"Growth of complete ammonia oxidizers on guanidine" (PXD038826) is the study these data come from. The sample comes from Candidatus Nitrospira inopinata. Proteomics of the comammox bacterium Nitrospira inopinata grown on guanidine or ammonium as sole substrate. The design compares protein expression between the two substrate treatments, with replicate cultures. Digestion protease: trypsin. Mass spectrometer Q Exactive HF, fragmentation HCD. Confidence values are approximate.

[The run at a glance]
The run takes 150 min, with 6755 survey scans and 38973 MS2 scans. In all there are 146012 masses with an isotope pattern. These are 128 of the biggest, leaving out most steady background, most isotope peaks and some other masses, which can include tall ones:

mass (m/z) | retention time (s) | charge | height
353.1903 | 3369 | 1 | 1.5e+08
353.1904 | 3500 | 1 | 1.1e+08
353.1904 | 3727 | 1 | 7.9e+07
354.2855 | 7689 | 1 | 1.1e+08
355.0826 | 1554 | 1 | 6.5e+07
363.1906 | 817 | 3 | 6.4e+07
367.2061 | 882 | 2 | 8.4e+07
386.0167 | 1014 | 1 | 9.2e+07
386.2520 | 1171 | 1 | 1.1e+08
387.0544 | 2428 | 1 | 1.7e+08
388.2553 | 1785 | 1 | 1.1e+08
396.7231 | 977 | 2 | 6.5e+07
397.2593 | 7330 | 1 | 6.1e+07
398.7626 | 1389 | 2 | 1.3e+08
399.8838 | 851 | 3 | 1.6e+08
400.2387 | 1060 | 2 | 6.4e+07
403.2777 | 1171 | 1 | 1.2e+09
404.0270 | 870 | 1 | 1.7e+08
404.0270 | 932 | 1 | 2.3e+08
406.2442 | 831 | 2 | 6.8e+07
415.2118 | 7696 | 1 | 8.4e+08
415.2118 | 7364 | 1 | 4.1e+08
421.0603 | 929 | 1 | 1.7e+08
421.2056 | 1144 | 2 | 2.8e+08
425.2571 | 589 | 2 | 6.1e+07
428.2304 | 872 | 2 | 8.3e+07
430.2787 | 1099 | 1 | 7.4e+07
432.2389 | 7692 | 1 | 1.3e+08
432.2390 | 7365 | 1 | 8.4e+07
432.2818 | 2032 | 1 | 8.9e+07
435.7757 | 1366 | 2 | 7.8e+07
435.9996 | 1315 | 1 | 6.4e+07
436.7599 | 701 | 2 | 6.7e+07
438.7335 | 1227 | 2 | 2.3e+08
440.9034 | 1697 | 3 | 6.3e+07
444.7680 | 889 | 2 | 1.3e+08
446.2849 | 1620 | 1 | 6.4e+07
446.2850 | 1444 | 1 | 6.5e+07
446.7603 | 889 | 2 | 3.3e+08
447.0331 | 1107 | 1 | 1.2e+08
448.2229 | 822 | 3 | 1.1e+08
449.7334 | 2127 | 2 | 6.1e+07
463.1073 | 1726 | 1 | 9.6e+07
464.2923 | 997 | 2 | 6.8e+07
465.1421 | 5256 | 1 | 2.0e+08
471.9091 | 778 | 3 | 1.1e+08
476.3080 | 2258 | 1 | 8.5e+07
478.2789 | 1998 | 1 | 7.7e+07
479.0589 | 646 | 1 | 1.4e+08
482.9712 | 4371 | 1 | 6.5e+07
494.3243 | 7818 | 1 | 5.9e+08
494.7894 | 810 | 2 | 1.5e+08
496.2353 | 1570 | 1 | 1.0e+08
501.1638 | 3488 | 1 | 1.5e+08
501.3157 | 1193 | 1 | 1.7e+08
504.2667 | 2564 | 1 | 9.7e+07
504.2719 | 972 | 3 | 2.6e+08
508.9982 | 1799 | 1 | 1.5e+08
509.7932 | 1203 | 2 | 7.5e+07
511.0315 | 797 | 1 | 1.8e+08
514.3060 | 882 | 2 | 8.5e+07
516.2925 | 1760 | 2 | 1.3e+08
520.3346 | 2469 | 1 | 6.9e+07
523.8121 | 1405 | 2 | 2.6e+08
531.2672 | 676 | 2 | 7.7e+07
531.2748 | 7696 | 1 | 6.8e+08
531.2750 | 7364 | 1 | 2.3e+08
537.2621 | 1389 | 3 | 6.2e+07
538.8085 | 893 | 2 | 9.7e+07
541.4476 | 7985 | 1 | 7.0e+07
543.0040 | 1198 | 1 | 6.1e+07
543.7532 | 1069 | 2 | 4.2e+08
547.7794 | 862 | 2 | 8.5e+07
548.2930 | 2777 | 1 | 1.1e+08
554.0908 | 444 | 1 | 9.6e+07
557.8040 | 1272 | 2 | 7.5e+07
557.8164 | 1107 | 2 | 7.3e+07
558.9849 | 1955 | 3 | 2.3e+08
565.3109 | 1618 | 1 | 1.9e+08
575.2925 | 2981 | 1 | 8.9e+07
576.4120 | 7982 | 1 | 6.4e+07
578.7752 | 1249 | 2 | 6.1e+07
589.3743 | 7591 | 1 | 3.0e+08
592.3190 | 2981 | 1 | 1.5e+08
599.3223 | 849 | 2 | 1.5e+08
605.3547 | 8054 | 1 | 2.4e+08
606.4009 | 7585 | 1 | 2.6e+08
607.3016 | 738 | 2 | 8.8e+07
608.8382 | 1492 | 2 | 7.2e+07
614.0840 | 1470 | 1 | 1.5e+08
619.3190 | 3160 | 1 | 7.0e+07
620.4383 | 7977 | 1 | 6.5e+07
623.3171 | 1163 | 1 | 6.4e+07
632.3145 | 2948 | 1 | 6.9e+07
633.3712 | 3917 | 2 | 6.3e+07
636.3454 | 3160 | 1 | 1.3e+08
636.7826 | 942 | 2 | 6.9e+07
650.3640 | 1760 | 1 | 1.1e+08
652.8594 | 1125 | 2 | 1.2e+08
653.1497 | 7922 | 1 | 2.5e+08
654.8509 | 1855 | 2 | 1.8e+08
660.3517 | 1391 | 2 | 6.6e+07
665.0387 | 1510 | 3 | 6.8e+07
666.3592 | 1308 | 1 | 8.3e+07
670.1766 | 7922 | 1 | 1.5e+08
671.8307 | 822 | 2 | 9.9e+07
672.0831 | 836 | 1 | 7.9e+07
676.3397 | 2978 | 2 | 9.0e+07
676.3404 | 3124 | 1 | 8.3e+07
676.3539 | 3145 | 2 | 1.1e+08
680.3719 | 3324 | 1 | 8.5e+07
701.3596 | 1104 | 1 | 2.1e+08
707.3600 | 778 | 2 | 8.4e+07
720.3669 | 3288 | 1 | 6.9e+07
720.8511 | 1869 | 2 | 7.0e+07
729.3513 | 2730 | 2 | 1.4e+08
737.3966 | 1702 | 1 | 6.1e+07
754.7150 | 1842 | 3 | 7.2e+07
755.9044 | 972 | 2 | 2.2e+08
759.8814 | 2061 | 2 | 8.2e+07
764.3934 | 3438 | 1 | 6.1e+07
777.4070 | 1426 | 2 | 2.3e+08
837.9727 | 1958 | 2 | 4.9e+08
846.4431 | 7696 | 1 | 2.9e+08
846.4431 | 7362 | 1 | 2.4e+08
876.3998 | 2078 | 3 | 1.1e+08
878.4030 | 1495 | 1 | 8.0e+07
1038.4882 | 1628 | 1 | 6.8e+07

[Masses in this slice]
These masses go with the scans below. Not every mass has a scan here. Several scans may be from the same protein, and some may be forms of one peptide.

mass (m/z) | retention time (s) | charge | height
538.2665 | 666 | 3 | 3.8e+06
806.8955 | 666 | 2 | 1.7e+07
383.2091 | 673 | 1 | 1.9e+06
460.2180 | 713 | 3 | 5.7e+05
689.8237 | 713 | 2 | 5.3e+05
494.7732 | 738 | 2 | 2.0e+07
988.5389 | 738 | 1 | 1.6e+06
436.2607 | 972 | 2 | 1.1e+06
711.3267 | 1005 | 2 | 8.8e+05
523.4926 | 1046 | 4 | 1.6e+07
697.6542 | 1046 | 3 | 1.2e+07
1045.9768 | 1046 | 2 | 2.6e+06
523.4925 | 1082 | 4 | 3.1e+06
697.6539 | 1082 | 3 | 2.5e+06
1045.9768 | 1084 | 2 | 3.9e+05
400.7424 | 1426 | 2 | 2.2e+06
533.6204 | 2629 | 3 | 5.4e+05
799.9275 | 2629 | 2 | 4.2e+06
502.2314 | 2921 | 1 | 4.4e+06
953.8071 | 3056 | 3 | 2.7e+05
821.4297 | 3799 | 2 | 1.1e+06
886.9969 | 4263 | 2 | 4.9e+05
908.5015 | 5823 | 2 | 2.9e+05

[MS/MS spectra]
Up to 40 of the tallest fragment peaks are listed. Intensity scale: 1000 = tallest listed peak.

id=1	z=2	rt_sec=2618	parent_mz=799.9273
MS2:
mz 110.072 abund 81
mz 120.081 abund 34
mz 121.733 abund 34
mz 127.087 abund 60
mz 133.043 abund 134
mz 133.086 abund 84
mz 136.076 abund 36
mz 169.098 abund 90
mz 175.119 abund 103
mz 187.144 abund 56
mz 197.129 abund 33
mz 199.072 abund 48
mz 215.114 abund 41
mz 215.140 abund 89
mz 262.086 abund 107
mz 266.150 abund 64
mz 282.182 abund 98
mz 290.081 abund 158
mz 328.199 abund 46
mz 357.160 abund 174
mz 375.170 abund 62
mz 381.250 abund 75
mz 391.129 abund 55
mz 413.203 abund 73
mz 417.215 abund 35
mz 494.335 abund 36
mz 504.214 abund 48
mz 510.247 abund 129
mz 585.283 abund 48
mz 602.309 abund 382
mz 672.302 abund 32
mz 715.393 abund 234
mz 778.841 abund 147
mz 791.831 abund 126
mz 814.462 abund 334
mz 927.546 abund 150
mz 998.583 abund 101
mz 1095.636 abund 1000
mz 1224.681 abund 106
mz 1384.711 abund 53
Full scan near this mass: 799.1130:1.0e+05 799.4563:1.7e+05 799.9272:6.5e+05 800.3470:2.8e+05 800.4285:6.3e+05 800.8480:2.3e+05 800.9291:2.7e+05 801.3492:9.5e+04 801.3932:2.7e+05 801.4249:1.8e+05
Interpretation: LTC(cam)EPAIVLPMAQR (99%)
Annotated peaks: C(cam) immonium = 133.043; internal-PA = 169.098; y(1) = 175.119; a(2) = 187.144; b(2)-H2O = 197.129; b(2) = 215.140; internal-TC(cam) = 262.086; internal-PAI = 282.182; internal-C(cam)E = 290.081; b(3)-H2O = 357.160; b(3) = 375.170; internal-PAIV = 381.250; internal-TC(cam)E = 391.129; internal-PAIVL = 494.335; b(4) = 504.214; y(5)-NH3 = 585.283; y(5) = 602.309; b(6) = 672.302; y(6) = 715.393; y(7) = 814.462; y(8) = 927.546; y(9) = 998.583; y(10) = 1095.636; y(11) = 1224.681; y(12) = 1384.711

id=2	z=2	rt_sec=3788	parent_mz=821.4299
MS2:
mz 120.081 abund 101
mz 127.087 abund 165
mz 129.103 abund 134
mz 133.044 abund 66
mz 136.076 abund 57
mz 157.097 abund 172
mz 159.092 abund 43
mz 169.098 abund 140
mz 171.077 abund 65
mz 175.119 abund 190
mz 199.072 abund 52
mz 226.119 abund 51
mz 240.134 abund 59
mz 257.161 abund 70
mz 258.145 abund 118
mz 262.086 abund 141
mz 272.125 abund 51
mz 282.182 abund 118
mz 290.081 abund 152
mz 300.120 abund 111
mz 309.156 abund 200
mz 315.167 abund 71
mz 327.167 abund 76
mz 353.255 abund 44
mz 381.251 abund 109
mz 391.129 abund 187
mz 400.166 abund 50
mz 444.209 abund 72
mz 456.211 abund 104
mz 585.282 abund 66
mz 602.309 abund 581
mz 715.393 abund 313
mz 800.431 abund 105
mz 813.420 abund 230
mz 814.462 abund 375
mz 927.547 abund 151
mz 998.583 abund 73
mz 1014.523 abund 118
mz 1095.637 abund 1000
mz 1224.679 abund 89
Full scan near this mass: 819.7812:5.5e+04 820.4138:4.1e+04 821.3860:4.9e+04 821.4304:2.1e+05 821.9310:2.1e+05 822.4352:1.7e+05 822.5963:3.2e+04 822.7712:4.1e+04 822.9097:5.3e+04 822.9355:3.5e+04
Compared with scan 1, the neutral mass is about 43.01 Da heavier. The peaks in common include that scan's y(1), y(5), y(6), y(7), y(8), y(9), y(10) and y(11). Moved by the same mass: scan 1's b(2) to 258.145.
Interpretation: (carb)-LTC(cam)EPAIVLPMAQR (85%)
Annotated peaks: a(1) = 129.103; C(cam) immonium = 133.044; b(1) = 157.097; internal-PA = 169.098; y(1) = 175.119; b(2)-H2O = 240.134; b(2) = 258.145; internal-TC(cam) = 262.086; internal-PAI = 282.182; internal-C(cam)E = 290.081; internal-PAIV = 381.251; internal-TC(cam)E = 391.129; b(3)-H2O = 400.166; y(5)-NH3 = 585.282; y(5) = 602.309; y(6) = 715.393; y(7) = 814.462; y(8) = 927.547; y(9) = 998.583; y(10) = 1095.637; y(11) = 1224.679

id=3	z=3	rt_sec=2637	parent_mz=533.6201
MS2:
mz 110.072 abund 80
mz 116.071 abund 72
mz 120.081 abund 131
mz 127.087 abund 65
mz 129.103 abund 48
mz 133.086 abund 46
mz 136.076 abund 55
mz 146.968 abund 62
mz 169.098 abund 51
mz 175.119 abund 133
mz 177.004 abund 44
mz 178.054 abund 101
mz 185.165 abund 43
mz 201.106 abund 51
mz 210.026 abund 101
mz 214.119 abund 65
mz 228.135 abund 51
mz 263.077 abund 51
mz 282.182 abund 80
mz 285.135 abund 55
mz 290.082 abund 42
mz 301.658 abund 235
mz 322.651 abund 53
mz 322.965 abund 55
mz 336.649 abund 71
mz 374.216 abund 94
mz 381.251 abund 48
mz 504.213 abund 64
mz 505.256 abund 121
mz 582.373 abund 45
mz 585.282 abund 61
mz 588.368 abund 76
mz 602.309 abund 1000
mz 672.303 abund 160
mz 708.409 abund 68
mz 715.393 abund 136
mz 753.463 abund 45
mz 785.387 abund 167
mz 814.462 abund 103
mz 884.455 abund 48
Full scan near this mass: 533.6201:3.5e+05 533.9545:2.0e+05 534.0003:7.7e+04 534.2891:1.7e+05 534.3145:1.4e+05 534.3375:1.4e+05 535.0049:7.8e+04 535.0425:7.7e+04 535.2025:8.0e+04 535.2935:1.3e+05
Same neutral mass as scan 1, at another charge and at about the same time. Recurring here: scan 1's b(4), b(6), y(1), y(5), y(6) and y(7).
Interpretation: LTC(cam)EPAIVLPMAQR (99%)
Annotated peaks: internal-PA = 169.098; y(1) = 175.119; internal-PAI = 282.182; internal-C(cam)E = 290.082; y(5)^2 = 301.658; y(3) = 374.216; internal-PAIV = 381.251; b(4) = 504.213; y(4) = 505.256; y(5)-NH3 = 585.282; y(5) = 602.309; b(6) = 672.303; y(6) = 715.393; b(7) = 785.387; y(7) = 814.462; b(8) = 884.455

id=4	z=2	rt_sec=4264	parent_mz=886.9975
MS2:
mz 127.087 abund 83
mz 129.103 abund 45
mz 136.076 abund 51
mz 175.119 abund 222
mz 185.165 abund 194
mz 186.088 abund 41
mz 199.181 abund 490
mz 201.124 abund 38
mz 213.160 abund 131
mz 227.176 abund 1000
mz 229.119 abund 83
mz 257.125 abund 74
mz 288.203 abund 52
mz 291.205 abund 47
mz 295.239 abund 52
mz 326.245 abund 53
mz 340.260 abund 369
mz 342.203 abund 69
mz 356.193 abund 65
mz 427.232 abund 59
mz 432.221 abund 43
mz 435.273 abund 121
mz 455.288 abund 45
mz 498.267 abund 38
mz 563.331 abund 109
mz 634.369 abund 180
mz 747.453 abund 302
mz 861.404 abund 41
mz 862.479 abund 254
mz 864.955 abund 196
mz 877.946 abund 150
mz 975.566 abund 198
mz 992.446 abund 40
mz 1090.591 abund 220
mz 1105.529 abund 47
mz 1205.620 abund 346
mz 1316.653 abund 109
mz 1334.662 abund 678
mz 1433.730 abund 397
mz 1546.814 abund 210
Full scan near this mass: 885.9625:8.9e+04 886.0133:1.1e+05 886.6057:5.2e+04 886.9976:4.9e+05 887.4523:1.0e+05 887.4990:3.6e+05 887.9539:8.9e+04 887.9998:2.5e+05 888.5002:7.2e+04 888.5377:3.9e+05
Interpretation: ILLVEDDLDLAQFIR (99%)
Annotated peaks: y(1) = 175.119; internal-LV-CO = 185.165; a(2) = 199.181; internal-VE-CO = 201.124; internal-LV = 213.160; b(2) = 227.176; internal-VE = 229.119; y(2) = 288.203; internal-LLV = 326.245; b(3) = 340.260; internal-LVE = 342.203; y(3) = 435.273; internal-LLVE = 455.288; y(4) = 563.331; y(5) = 634.369; y(6) = 747.453; y(7) = 862.479; y(8) = 975.566; y(9) = 1090.591; y(10) = 1205.620; y(11)-H2O = 1316.653; y(11) = 1334.662; y(12) = 1433.730; y(13) = 1546.814

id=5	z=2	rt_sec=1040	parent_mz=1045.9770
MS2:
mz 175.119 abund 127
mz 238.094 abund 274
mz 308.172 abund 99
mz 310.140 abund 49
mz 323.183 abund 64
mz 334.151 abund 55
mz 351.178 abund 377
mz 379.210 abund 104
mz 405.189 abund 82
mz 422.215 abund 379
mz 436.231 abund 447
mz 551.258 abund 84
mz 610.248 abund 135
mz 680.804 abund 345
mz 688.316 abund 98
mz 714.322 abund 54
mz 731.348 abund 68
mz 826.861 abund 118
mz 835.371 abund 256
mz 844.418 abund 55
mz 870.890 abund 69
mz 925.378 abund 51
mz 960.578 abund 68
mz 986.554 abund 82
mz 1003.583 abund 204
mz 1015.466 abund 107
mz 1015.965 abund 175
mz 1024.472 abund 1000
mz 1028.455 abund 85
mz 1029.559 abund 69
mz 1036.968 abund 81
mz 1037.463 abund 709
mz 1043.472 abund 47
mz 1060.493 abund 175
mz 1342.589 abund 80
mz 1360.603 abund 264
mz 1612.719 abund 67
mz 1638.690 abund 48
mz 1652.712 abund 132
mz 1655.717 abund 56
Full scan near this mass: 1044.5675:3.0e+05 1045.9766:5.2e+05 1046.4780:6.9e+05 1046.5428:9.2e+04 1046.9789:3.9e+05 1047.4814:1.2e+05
Interpretation: (carb)-GHLAPPDGQDSERHDNFR (85%)
Annotated peaks: y(1) = 175.119; b(2) = 238.094; internal-PPD = 310.140; a(3) = 323.183; b(3) = 351.178; b(4) = 422.215; y(3) = 436.231; y(4) = 551.258; internal-PPDGQD = 610.248; y(11)^2 = 680.804; y(5) = 688.316; b(7) = 731.348; y(14)-NH3^2 = 826.861; y(14)^2 = 835.371; y(6) = 844.418; y(15)^2 = 870.890; parent-H2O^2 = 1036.968; parent-NH3^2 = 1037.463; y(8)-NH3 = 1043.472; y(8) = 1060.493; y(11)-H2O = 1342.589; y(11) = 1360.603; b(15)-NH3 = 1638.690; y(14)-NH3 = 1652.712; b(15) = 1655.717

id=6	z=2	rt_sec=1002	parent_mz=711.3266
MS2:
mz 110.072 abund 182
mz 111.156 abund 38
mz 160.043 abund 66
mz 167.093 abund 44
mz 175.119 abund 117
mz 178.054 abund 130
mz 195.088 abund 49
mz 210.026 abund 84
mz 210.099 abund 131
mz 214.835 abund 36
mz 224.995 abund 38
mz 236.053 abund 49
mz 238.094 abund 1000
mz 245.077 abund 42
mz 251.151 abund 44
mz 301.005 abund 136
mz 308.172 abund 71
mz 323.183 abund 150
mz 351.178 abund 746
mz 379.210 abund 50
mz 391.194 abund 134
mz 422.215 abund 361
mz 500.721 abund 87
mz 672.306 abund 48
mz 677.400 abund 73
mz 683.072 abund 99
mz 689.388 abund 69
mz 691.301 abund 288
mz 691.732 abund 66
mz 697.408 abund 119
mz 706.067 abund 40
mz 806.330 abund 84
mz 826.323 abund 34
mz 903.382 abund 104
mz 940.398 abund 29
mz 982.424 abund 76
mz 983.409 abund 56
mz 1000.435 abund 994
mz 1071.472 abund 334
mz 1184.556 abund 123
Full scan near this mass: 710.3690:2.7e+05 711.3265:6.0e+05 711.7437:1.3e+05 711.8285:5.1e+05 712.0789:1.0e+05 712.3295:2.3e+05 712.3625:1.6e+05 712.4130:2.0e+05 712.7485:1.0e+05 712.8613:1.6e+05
Compared with scan 5, this peptide measures about 669.30 Da lighter. The peaks in common include that scan's b(2), b(3), b(4) and y(1). Shifted by that mass, divided by the ion's charge: scan 5's y(8) to 391.194 (y(3) here), y(11) to 691.301 (y(6) here), y(14)^2 to 500.721 (y(9)^2 here).
Interpretation: (carb)-GHLAPPDGQDSER (90%)
Annotated peaks: H immonium = 110.072; y(1) = 175.119; a(2) = 210.099; b(2) = 238.094; internal-HL = 251.151; a(3) = 323.183; b(3) = 351.178; y(3) = 391.194; b(4) = 422.215; y(9)^2 = 500.721; y(6) = 691.301; y(7) = 806.330; y(8) = 903.382; y(9)-H2O = 982.424; y(9)-NH3 = 983.409; y(9) = 1000.435; y(10) = 1071.472; y(11) = 1184.556

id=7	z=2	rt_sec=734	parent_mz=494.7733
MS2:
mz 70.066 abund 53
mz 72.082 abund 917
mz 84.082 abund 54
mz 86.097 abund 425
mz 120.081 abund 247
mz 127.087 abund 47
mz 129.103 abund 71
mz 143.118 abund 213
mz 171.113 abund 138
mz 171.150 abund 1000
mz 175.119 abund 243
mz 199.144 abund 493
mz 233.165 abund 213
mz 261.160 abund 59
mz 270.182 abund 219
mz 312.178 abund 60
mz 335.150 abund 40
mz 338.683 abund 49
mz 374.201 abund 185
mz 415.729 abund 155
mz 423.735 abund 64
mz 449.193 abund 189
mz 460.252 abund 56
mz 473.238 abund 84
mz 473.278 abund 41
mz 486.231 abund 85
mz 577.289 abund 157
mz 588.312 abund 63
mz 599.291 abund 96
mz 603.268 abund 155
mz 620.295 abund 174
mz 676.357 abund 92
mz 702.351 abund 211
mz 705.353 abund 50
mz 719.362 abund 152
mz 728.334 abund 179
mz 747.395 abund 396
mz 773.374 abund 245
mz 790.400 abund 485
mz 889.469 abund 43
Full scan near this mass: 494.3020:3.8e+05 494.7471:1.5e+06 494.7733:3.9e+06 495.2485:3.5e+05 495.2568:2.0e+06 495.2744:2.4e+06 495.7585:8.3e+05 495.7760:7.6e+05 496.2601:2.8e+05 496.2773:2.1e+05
Interpretation: VVAVK(carb)NC(cam)R (90%)
Annotated peaks: V immonium = 72.082; internal-VA-CO = 143.118; internal-VA = 171.113; a(2) = 171.150; y(1) = 175.119; b(2) = 199.144; b(3) = 270.182; y(2) = 335.150; y(3) = 449.193; y(4)-NH3 = 603.268; y(4) = 620.295; y(5) = 719.362; y(6)-NH3 = 773.374; y(6) = 790.400; y(7) = 889.469

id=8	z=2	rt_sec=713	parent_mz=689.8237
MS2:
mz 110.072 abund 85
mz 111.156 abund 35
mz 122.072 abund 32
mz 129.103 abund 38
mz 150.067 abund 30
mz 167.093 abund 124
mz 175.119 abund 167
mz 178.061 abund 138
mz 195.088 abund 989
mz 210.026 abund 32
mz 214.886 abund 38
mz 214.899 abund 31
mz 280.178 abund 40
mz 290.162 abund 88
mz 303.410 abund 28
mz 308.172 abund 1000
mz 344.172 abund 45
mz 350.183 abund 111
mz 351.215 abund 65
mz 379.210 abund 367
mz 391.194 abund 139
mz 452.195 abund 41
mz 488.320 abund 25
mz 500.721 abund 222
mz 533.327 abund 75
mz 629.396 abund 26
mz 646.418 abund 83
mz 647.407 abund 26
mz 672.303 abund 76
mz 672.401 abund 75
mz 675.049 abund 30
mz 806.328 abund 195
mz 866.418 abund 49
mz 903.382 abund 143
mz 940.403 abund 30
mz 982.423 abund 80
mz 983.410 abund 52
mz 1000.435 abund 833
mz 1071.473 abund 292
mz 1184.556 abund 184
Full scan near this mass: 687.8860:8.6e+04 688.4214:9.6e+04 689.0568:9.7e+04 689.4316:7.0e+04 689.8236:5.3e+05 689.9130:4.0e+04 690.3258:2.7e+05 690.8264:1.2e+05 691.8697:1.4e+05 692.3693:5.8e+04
Compared with scan 6, the neutral mass is about 43.01 Da lighter. Recurring here: that scan's y(1), y(3), y(7), y(8), y(9), y(9)^2, y(10) and y(11). Shifted by that mass: scan 6's b(2) to 195.088, b(3) to 308.172, b(4) to 379.210.
Interpretation: GHLAPPDGQDSER (99%)
Annotated peaks: H immonium = 110.072; a(2) = 167.093; y(1) = 175.119; b(2) = 195.088; a(3) = 280.178; b(3)-H2O = 290.162; b(3) = 308.172; a(4) = 351.215; b(4) = 379.210; y(3) = 391.194; y(8)^2 = 452.195; y(9)^2 = 500.721; y(7) = 806.328; y(8) = 903.382; y(9)-H2O = 982.423; y(9)-NH3 = 983.410; y(9) = 1000.435; y(10) = 1071.473; y(11) = 1184.556

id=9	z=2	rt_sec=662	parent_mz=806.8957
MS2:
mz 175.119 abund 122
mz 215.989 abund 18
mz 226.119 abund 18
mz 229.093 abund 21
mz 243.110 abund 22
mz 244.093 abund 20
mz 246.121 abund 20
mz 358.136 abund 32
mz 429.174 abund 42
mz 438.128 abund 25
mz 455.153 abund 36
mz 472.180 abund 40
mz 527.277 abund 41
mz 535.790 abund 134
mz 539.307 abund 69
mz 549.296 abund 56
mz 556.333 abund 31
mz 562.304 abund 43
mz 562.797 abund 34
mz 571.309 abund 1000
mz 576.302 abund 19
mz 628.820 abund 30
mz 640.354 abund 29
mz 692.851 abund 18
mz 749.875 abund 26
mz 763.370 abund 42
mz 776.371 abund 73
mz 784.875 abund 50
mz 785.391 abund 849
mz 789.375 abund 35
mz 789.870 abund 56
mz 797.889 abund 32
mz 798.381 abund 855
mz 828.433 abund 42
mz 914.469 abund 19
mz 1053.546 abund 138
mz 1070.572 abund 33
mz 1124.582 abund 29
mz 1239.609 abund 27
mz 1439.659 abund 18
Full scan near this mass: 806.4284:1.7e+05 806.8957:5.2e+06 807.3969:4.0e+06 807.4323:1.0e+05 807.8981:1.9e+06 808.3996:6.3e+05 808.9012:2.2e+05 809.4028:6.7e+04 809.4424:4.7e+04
Interpretation: (carb)-ANQDAPQSTTPQRR (85%)
Annotated peaks: y(1) = 175.119; internal-PQ = 226.119; b(2) = 229.093; internal-NQ = 243.110; internal-QD = 244.093; internal-NQD = 358.136; internal-NQDA = 429.174; b(4)-NH3 = 455.153; b(4) = 472.180; y(9)-NH3^2 = 527.277; y(9)^2 = 535.790; y(4)-NH3 = 539.307; y(4) = 556.333; y(10)-H2O^2 = 562.304; y(10)-NH3^2 = 562.797; y(10)^2 = 571.309; y(11)^2 = 628.820; y(5)-NH3 = 640.354; y(12)^2 = 692.851; y(13)^2 = 749.875; parent-H2O^2 = 797.889; parent-NH3^2 = 798.381; y(7)-NH3 = 828.433; y(9)-NH3 = 1053.546; y(9) = 1070.572; y(10)-NH3 = 1124.582; y(11)-NH3 = 1239.609

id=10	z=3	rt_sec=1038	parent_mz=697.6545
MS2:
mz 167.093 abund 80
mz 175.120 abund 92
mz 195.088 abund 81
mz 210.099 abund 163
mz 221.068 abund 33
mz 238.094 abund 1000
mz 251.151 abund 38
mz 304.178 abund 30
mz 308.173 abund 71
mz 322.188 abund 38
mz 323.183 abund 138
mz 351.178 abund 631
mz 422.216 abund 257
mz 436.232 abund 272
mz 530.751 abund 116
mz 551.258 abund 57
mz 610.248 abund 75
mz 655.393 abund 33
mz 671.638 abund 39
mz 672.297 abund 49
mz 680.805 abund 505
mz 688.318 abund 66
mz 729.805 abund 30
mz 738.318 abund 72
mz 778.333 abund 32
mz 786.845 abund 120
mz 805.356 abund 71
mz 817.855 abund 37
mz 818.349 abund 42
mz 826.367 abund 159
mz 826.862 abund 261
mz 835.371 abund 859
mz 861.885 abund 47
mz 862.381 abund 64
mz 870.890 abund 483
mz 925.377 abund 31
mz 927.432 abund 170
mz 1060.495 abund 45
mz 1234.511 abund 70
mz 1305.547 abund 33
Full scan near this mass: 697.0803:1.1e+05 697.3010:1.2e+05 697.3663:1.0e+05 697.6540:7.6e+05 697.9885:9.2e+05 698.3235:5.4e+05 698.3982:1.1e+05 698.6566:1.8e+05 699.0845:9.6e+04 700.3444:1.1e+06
The same neutral mass as scan 5, in a different charge state and at about the same time. Shared peaks include scan 5's y(1), y(3), y(4), y(5), y(8), y(11)^2, y(14)^2 and y(15)^2.
Interpretation: (carb)-GHLAPPDGQDSERHDNFR (90%)
Annotated peaks: y(1) = 175.120; a(2) = 210.099; b(2) = 238.094; internal-HL = 251.151; y(2)-H2O = 304.178; y(2) = 322.188; a(3) = 323.183; b(3) = 351.178; b(4) = 422.216; y(3) = 436.232; y(8)^2 = 530.751; y(4) = 551.258; internal-PPDGQD = 610.248; y(11)-NH3^2 = 672.297; y(11)^2 = 680.805; y(5) = 688.318; y(12)-NH3^2 = 729.805; y(12)^2 = 738.318; y(13)-NH3^2 = 778.333; y(13)^2 = 786.845; y(14)-H2O^2 = 826.367; y(14)-NH3^2 = 826.862; y(14)^2 = 835.371; y(15)-H2O^2 = 861.885; y(15)-NH3^2 = 862.381; y(15)^2 = 870.890; y(16)^2 = 927.432; y(8) = 1060.495

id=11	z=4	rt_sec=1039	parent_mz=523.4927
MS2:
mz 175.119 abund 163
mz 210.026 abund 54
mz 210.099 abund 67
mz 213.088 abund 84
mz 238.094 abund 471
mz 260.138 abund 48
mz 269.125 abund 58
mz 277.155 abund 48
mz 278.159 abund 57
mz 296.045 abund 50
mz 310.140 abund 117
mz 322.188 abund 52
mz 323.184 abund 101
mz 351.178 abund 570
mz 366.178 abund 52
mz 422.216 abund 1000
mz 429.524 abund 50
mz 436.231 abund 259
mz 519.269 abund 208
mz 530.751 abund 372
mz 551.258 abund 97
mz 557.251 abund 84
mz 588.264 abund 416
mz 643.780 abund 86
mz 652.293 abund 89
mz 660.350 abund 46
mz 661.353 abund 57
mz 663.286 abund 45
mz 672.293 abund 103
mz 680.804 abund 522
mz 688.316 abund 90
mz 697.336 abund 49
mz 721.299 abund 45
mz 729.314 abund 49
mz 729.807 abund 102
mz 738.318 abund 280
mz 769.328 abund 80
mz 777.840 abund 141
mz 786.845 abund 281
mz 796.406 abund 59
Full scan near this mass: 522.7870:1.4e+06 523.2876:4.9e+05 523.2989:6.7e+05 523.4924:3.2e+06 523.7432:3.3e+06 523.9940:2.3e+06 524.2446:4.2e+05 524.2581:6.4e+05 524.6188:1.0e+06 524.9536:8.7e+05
The same neutral mass as scan 10, in a different charge state and at about the same time. The peaks in common include that scan's y(2), y(3), y(4), y(5), y(8)^2, y(11)^2, y(12)^2 and y(13)^2.
Interpretation: (carb)-GHLAPPDGQDSERHDNFR (85%)
Annotated peaks: y(1) = 175.119; a(2) = 210.099; internal-PD = 213.088; b(2) = 238.094; b(5)^2 = 260.138; internal-PPD = 310.140; y(2) = 322.188; a(3) = 323.184; b(3) = 351.178; b(7)^2 = 366.178; b(4) = 422.216; y(3) = 436.231; b(5) = 519.269; y(8)^2 = 530.751; y(4) = 551.258; y(14)^3 = 557.251; y(9)^2 = 588.264; y(10)-NH3^2 = 643.780; y(10)^2 = 652.293; y(11)-NH3^2 = 672.293; y(11)^2 = 680.804; y(5) = 688.316; y(12)-H2O^2 = 729.314; y(12)-NH3^2 = 729.807; y(12)^2 = 738.318; y(13)-H2O^2 = 777.840; y(13)^2 = 786.845

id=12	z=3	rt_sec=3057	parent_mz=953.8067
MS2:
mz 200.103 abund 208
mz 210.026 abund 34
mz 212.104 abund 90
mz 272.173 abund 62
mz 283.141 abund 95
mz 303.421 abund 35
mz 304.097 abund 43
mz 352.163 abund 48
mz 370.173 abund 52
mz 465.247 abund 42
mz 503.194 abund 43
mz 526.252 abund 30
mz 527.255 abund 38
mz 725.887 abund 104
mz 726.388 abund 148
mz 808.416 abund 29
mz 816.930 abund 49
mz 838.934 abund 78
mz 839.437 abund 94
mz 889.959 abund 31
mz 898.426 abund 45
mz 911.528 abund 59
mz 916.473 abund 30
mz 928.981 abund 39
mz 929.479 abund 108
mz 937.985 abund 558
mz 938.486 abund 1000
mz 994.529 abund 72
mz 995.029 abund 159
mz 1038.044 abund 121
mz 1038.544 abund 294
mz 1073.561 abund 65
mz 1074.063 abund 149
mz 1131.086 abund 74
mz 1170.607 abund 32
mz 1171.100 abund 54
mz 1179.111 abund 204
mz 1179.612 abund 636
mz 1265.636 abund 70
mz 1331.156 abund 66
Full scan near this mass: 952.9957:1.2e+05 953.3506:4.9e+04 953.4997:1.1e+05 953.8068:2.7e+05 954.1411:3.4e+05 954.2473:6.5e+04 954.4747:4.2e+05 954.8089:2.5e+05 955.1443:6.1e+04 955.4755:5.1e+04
Interpretation: AQMGDPNASIPTPEPVISRPMFGSFGR (90%)
Annotated peaks: b(2) = 200.103; internal-PNA = 283.141; internal-MGD = 304.097; internal-PNAS = 370.173; b(5) = 503.194; y(13)^2 = 725.887; y(13)^2 isotope = 726.388; y(15)^2 = 838.934; y(15)^2 isotope = 839.437; y(8) = 898.426; y(17)-H2O^2 = 928.981; y(17)-NH3^2 = 929.479; y(17)^2 = 937.985; y(17)^2 isotope = 938.486; y(18)^2 = 994.529; y(18)^2 isotope = 995.029; y(19)^2 = 1038.044; y(19)^2 isotope = 1038.544; y(20)^2 = 1073.561; y(20)^2 isotope = 1074.063; y(22)-NH3^2 = 1170.607; y(22)-NH3^2 isotope = 1171.100; y(22)^2 = 1179.111

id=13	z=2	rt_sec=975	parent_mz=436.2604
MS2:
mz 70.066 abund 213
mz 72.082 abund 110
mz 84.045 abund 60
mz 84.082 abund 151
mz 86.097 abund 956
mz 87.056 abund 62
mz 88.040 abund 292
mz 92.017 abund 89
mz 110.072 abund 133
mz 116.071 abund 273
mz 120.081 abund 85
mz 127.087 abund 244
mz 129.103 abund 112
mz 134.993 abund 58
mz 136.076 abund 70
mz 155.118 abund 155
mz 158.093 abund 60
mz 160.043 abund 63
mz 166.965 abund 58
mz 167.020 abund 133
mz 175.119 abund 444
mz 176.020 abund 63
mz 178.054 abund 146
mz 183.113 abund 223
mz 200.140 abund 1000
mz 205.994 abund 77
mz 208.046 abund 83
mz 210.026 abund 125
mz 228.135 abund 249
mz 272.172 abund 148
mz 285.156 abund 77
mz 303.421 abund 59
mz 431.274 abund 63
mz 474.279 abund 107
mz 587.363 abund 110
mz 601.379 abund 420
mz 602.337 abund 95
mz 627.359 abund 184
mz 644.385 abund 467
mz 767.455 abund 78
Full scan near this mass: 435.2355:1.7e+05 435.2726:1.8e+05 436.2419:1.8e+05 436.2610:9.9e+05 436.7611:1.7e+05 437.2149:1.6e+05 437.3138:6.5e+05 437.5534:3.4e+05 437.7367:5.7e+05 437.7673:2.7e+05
Interpretation: NLGLQK(carb)R (85%)
Annotated peaks: Q-NH3 immonium = 84.045; L/I immonium = 86.097; a(1) = 87.056; y(1)-NH3 = 158.093; y(1) = 175.119; a(2) = 200.140; b(2) = 228.135; b(3) = 285.156; y(3) = 474.279; y(4) = 587.363; y(5)-NH3 = 627.359; y(5) = 644.385

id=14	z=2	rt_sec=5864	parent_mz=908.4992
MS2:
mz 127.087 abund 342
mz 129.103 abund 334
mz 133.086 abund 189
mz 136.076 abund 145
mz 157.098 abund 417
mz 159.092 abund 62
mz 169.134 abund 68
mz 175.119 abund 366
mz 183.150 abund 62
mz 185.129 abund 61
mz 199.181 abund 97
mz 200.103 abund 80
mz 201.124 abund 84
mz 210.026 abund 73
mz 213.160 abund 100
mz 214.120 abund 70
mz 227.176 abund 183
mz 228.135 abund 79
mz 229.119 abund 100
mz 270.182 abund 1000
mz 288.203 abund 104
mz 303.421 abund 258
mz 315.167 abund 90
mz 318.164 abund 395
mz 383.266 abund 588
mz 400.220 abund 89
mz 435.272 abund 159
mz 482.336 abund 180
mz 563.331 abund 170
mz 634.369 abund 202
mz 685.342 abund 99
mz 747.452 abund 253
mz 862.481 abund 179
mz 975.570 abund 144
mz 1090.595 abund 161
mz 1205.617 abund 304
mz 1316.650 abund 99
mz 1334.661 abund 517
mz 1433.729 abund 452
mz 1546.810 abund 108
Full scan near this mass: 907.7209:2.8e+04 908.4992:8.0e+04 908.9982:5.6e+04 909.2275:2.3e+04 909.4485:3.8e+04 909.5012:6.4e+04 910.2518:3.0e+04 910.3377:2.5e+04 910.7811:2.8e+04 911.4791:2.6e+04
Against scan 4, the neutral mass is about 43.00 Da heavier. Recurring here: scan 4's y(6), y(7), y(8), y(9), y(10), y(11), y(12) and y(13). Shifted by that mass: that scan's b(2) to 270.182, b(3) to 383.266.
Interpretation: (carb)-ILLVEDDLDLAQFIR (90%)
Annotated peaks: a(1) = 129.103; b(1) = 157.098; y(1) = 175.119; internal-LA = 185.129; internal-LL-CO = 199.181; internal-AQ = 200.103; internal-VE-CO = 201.124; internal-LV = 213.160; internal-LL = 227.176; internal-VE = 229.119; b(2) = 270.182; y(2) = 288.203; b(3) = 383.266; y(3) = 435.272; b(4) = 482.336; y(4) = 563.331; y(5) = 634.369; y(6) = 747.452; y(7) = 862.481; y(8) = 975.570; y(9) = 1090.595; y(10) = 1205.617; y(11)-H2O = 1316.650; y(11) = 1334.661; y(12) = 1433.729; y(13) = 1546.810

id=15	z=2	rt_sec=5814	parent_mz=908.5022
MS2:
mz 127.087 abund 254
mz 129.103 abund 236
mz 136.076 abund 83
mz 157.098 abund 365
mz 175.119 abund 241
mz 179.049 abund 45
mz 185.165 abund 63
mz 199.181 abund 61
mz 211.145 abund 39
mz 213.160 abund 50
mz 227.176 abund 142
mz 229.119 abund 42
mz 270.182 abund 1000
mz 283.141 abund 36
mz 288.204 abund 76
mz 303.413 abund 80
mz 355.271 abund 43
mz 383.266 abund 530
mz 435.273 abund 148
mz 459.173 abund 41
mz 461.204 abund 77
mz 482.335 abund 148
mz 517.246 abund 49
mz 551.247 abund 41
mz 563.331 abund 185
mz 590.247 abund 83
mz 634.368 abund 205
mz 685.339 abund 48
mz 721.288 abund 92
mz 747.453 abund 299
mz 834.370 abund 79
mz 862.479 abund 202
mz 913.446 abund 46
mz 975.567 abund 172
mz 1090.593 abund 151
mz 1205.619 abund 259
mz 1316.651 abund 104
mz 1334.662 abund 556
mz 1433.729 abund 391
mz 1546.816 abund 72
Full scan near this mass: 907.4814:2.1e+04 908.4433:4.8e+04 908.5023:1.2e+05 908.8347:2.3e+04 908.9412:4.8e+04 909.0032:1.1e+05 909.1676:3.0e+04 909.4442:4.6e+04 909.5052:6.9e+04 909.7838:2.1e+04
The same precursor as scan 14. The peaks in common include scan 14's y(6), y(7), y(8), y(9), y(10), y(11), y(12) and y(13).
Interpretation: (carb)-ILLVEDDLDLAQFIR (90%)
Annotated peaks: a(1) = 129.103; b(1) = 157.098; y(1) = 175.119; internal-LV-CO = 185.165; internal-LL-CO = 199.181; internal-LV = 213.160; internal-LL = 227.176; internal-VE = 229.119; b(2) = 270.182; y(2) = 288.204; a(3) = 355.271; b(3) = 383.266; y(3) = 435.273; internal-VEDD = 459.173; b(4) = 482.335; y(4) = 563.331; y(5) = 634.368; y(6) = 747.453; y(7) = 862.479; y(8) = 975.567; y(9) = 1090.593; y(10) = 1205.619; y(11)-H2O = 1316.651; y(11) = 1334.662; y(12) = 1433.729; y(13) = 1546.816

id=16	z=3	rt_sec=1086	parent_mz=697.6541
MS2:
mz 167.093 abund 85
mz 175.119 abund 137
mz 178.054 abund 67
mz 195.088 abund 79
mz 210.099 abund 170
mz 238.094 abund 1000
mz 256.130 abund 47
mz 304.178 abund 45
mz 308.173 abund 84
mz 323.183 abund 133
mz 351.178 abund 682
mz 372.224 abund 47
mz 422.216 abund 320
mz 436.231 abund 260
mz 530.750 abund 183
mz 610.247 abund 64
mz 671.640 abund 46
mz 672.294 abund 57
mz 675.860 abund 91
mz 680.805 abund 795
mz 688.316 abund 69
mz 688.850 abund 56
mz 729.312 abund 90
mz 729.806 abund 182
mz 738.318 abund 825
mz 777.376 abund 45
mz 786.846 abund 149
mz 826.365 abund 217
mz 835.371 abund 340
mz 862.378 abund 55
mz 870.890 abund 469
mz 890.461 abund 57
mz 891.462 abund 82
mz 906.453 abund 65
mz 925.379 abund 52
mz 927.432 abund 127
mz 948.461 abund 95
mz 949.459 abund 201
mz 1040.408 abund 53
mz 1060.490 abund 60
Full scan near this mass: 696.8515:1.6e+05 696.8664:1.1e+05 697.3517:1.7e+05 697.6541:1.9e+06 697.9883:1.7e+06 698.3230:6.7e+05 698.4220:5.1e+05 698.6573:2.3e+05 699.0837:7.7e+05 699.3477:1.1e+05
The same neutral mass as scan 5, at another charge. Shared peaks include scan 5's b(4), y(1), y(3), y(5), y(8), y(11)^2, y(14)^2 and y(15)^2.
Interpretation: (carb)-GHLAPPDGQDSERHDNFR (90%)
Annotated peaks: y(1) = 175.119; a(2) = 210.099; b(2) = 238.094; y(2)-H2O = 304.178; a(3) = 323.183; b(3) = 351.178; b(4) = 422.216; y(3) = 436.231; y(8)^2 = 530.750; internal-PPDGQD = 610.247; y(11)-NH3^2 = 672.294; y(11)^2 = 680.805; y(5) = 688.316; y(12)-H2O^2 = 729.312; y(12)-NH3^2 = 729.806; y(12)^2 = 738.318; y(13)^2 = 786.846; y(14)-H2O^2 = 826.365; y(14)^2 = 835.371; y(15)-NH3^2 = 862.378; y(15)^2 = 870.890; y(16)^2 = 927.432; y(8) = 1060.490

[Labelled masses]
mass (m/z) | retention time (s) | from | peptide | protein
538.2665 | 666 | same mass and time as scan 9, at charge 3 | (carb)-ANQDAPQSTTPQRR | cld
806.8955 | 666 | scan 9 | (carb)-ANQDAPQSTTPQRR | cld
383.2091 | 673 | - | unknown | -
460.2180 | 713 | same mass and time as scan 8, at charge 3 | GHLAPPDGQDSER | ureC
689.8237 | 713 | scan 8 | GHLAPPDGQDSER | ureC
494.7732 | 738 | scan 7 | VVAVK(carb)NC(cam)R | ureC
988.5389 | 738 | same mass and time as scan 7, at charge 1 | VVAVK(carb)NC(cam)R | ureC
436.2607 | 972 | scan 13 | NLGLQK(carb)R | ureC
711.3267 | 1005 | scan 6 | (carb)-GHLAPPDGQDSER | ureC
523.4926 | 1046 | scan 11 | (carb)-GHLAPPDGQDSERHDNFR | ureC
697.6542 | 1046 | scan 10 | (carb)-GHLAPPDGQDSERHDNFR | ureC
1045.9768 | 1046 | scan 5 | (carb)-GHLAPPDGQDSERHDNFR | ureC
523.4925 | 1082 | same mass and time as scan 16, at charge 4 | (carb)-GHLAPPDGQDSERHDNFR | ureC
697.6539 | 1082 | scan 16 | (carb)-GHLAPPDGQDSERHDNFR | ureC
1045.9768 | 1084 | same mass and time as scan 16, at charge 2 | (carb)-GHLAPPDGQDSERHDNFR | ureC
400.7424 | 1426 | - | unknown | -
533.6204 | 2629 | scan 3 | LTC(cam)EPAIVLPMAQR | ureC
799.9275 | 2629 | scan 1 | LTC(cam)EPAIVLPMAQR | ureC
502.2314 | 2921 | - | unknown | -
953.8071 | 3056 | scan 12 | AQMGDPNASIPTPEPVISRPMFGSFGR | ureC
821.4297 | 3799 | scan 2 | (carb)-LTC(cam)EPAIVLPMAQR | ureC
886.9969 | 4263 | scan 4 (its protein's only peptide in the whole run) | ILLVEDDLDLAQFIR | cusR (rests on one peptide)
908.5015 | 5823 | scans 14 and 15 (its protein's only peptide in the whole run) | (carb)-ILLVEDDLDLAQFIR | cusR (rests on one peptide)

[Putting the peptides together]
- Scans 1, 2, 3, 5, 6, 7, 8, 10, 11, 12, 13 and 16: 6 peptides of Urease subunit alpha (ureC, A0A0S4KV95, Candidatus Nitrospira). These scans cover residues 389-406, 463-489, 511-525 and 557-570 of its 574 residues.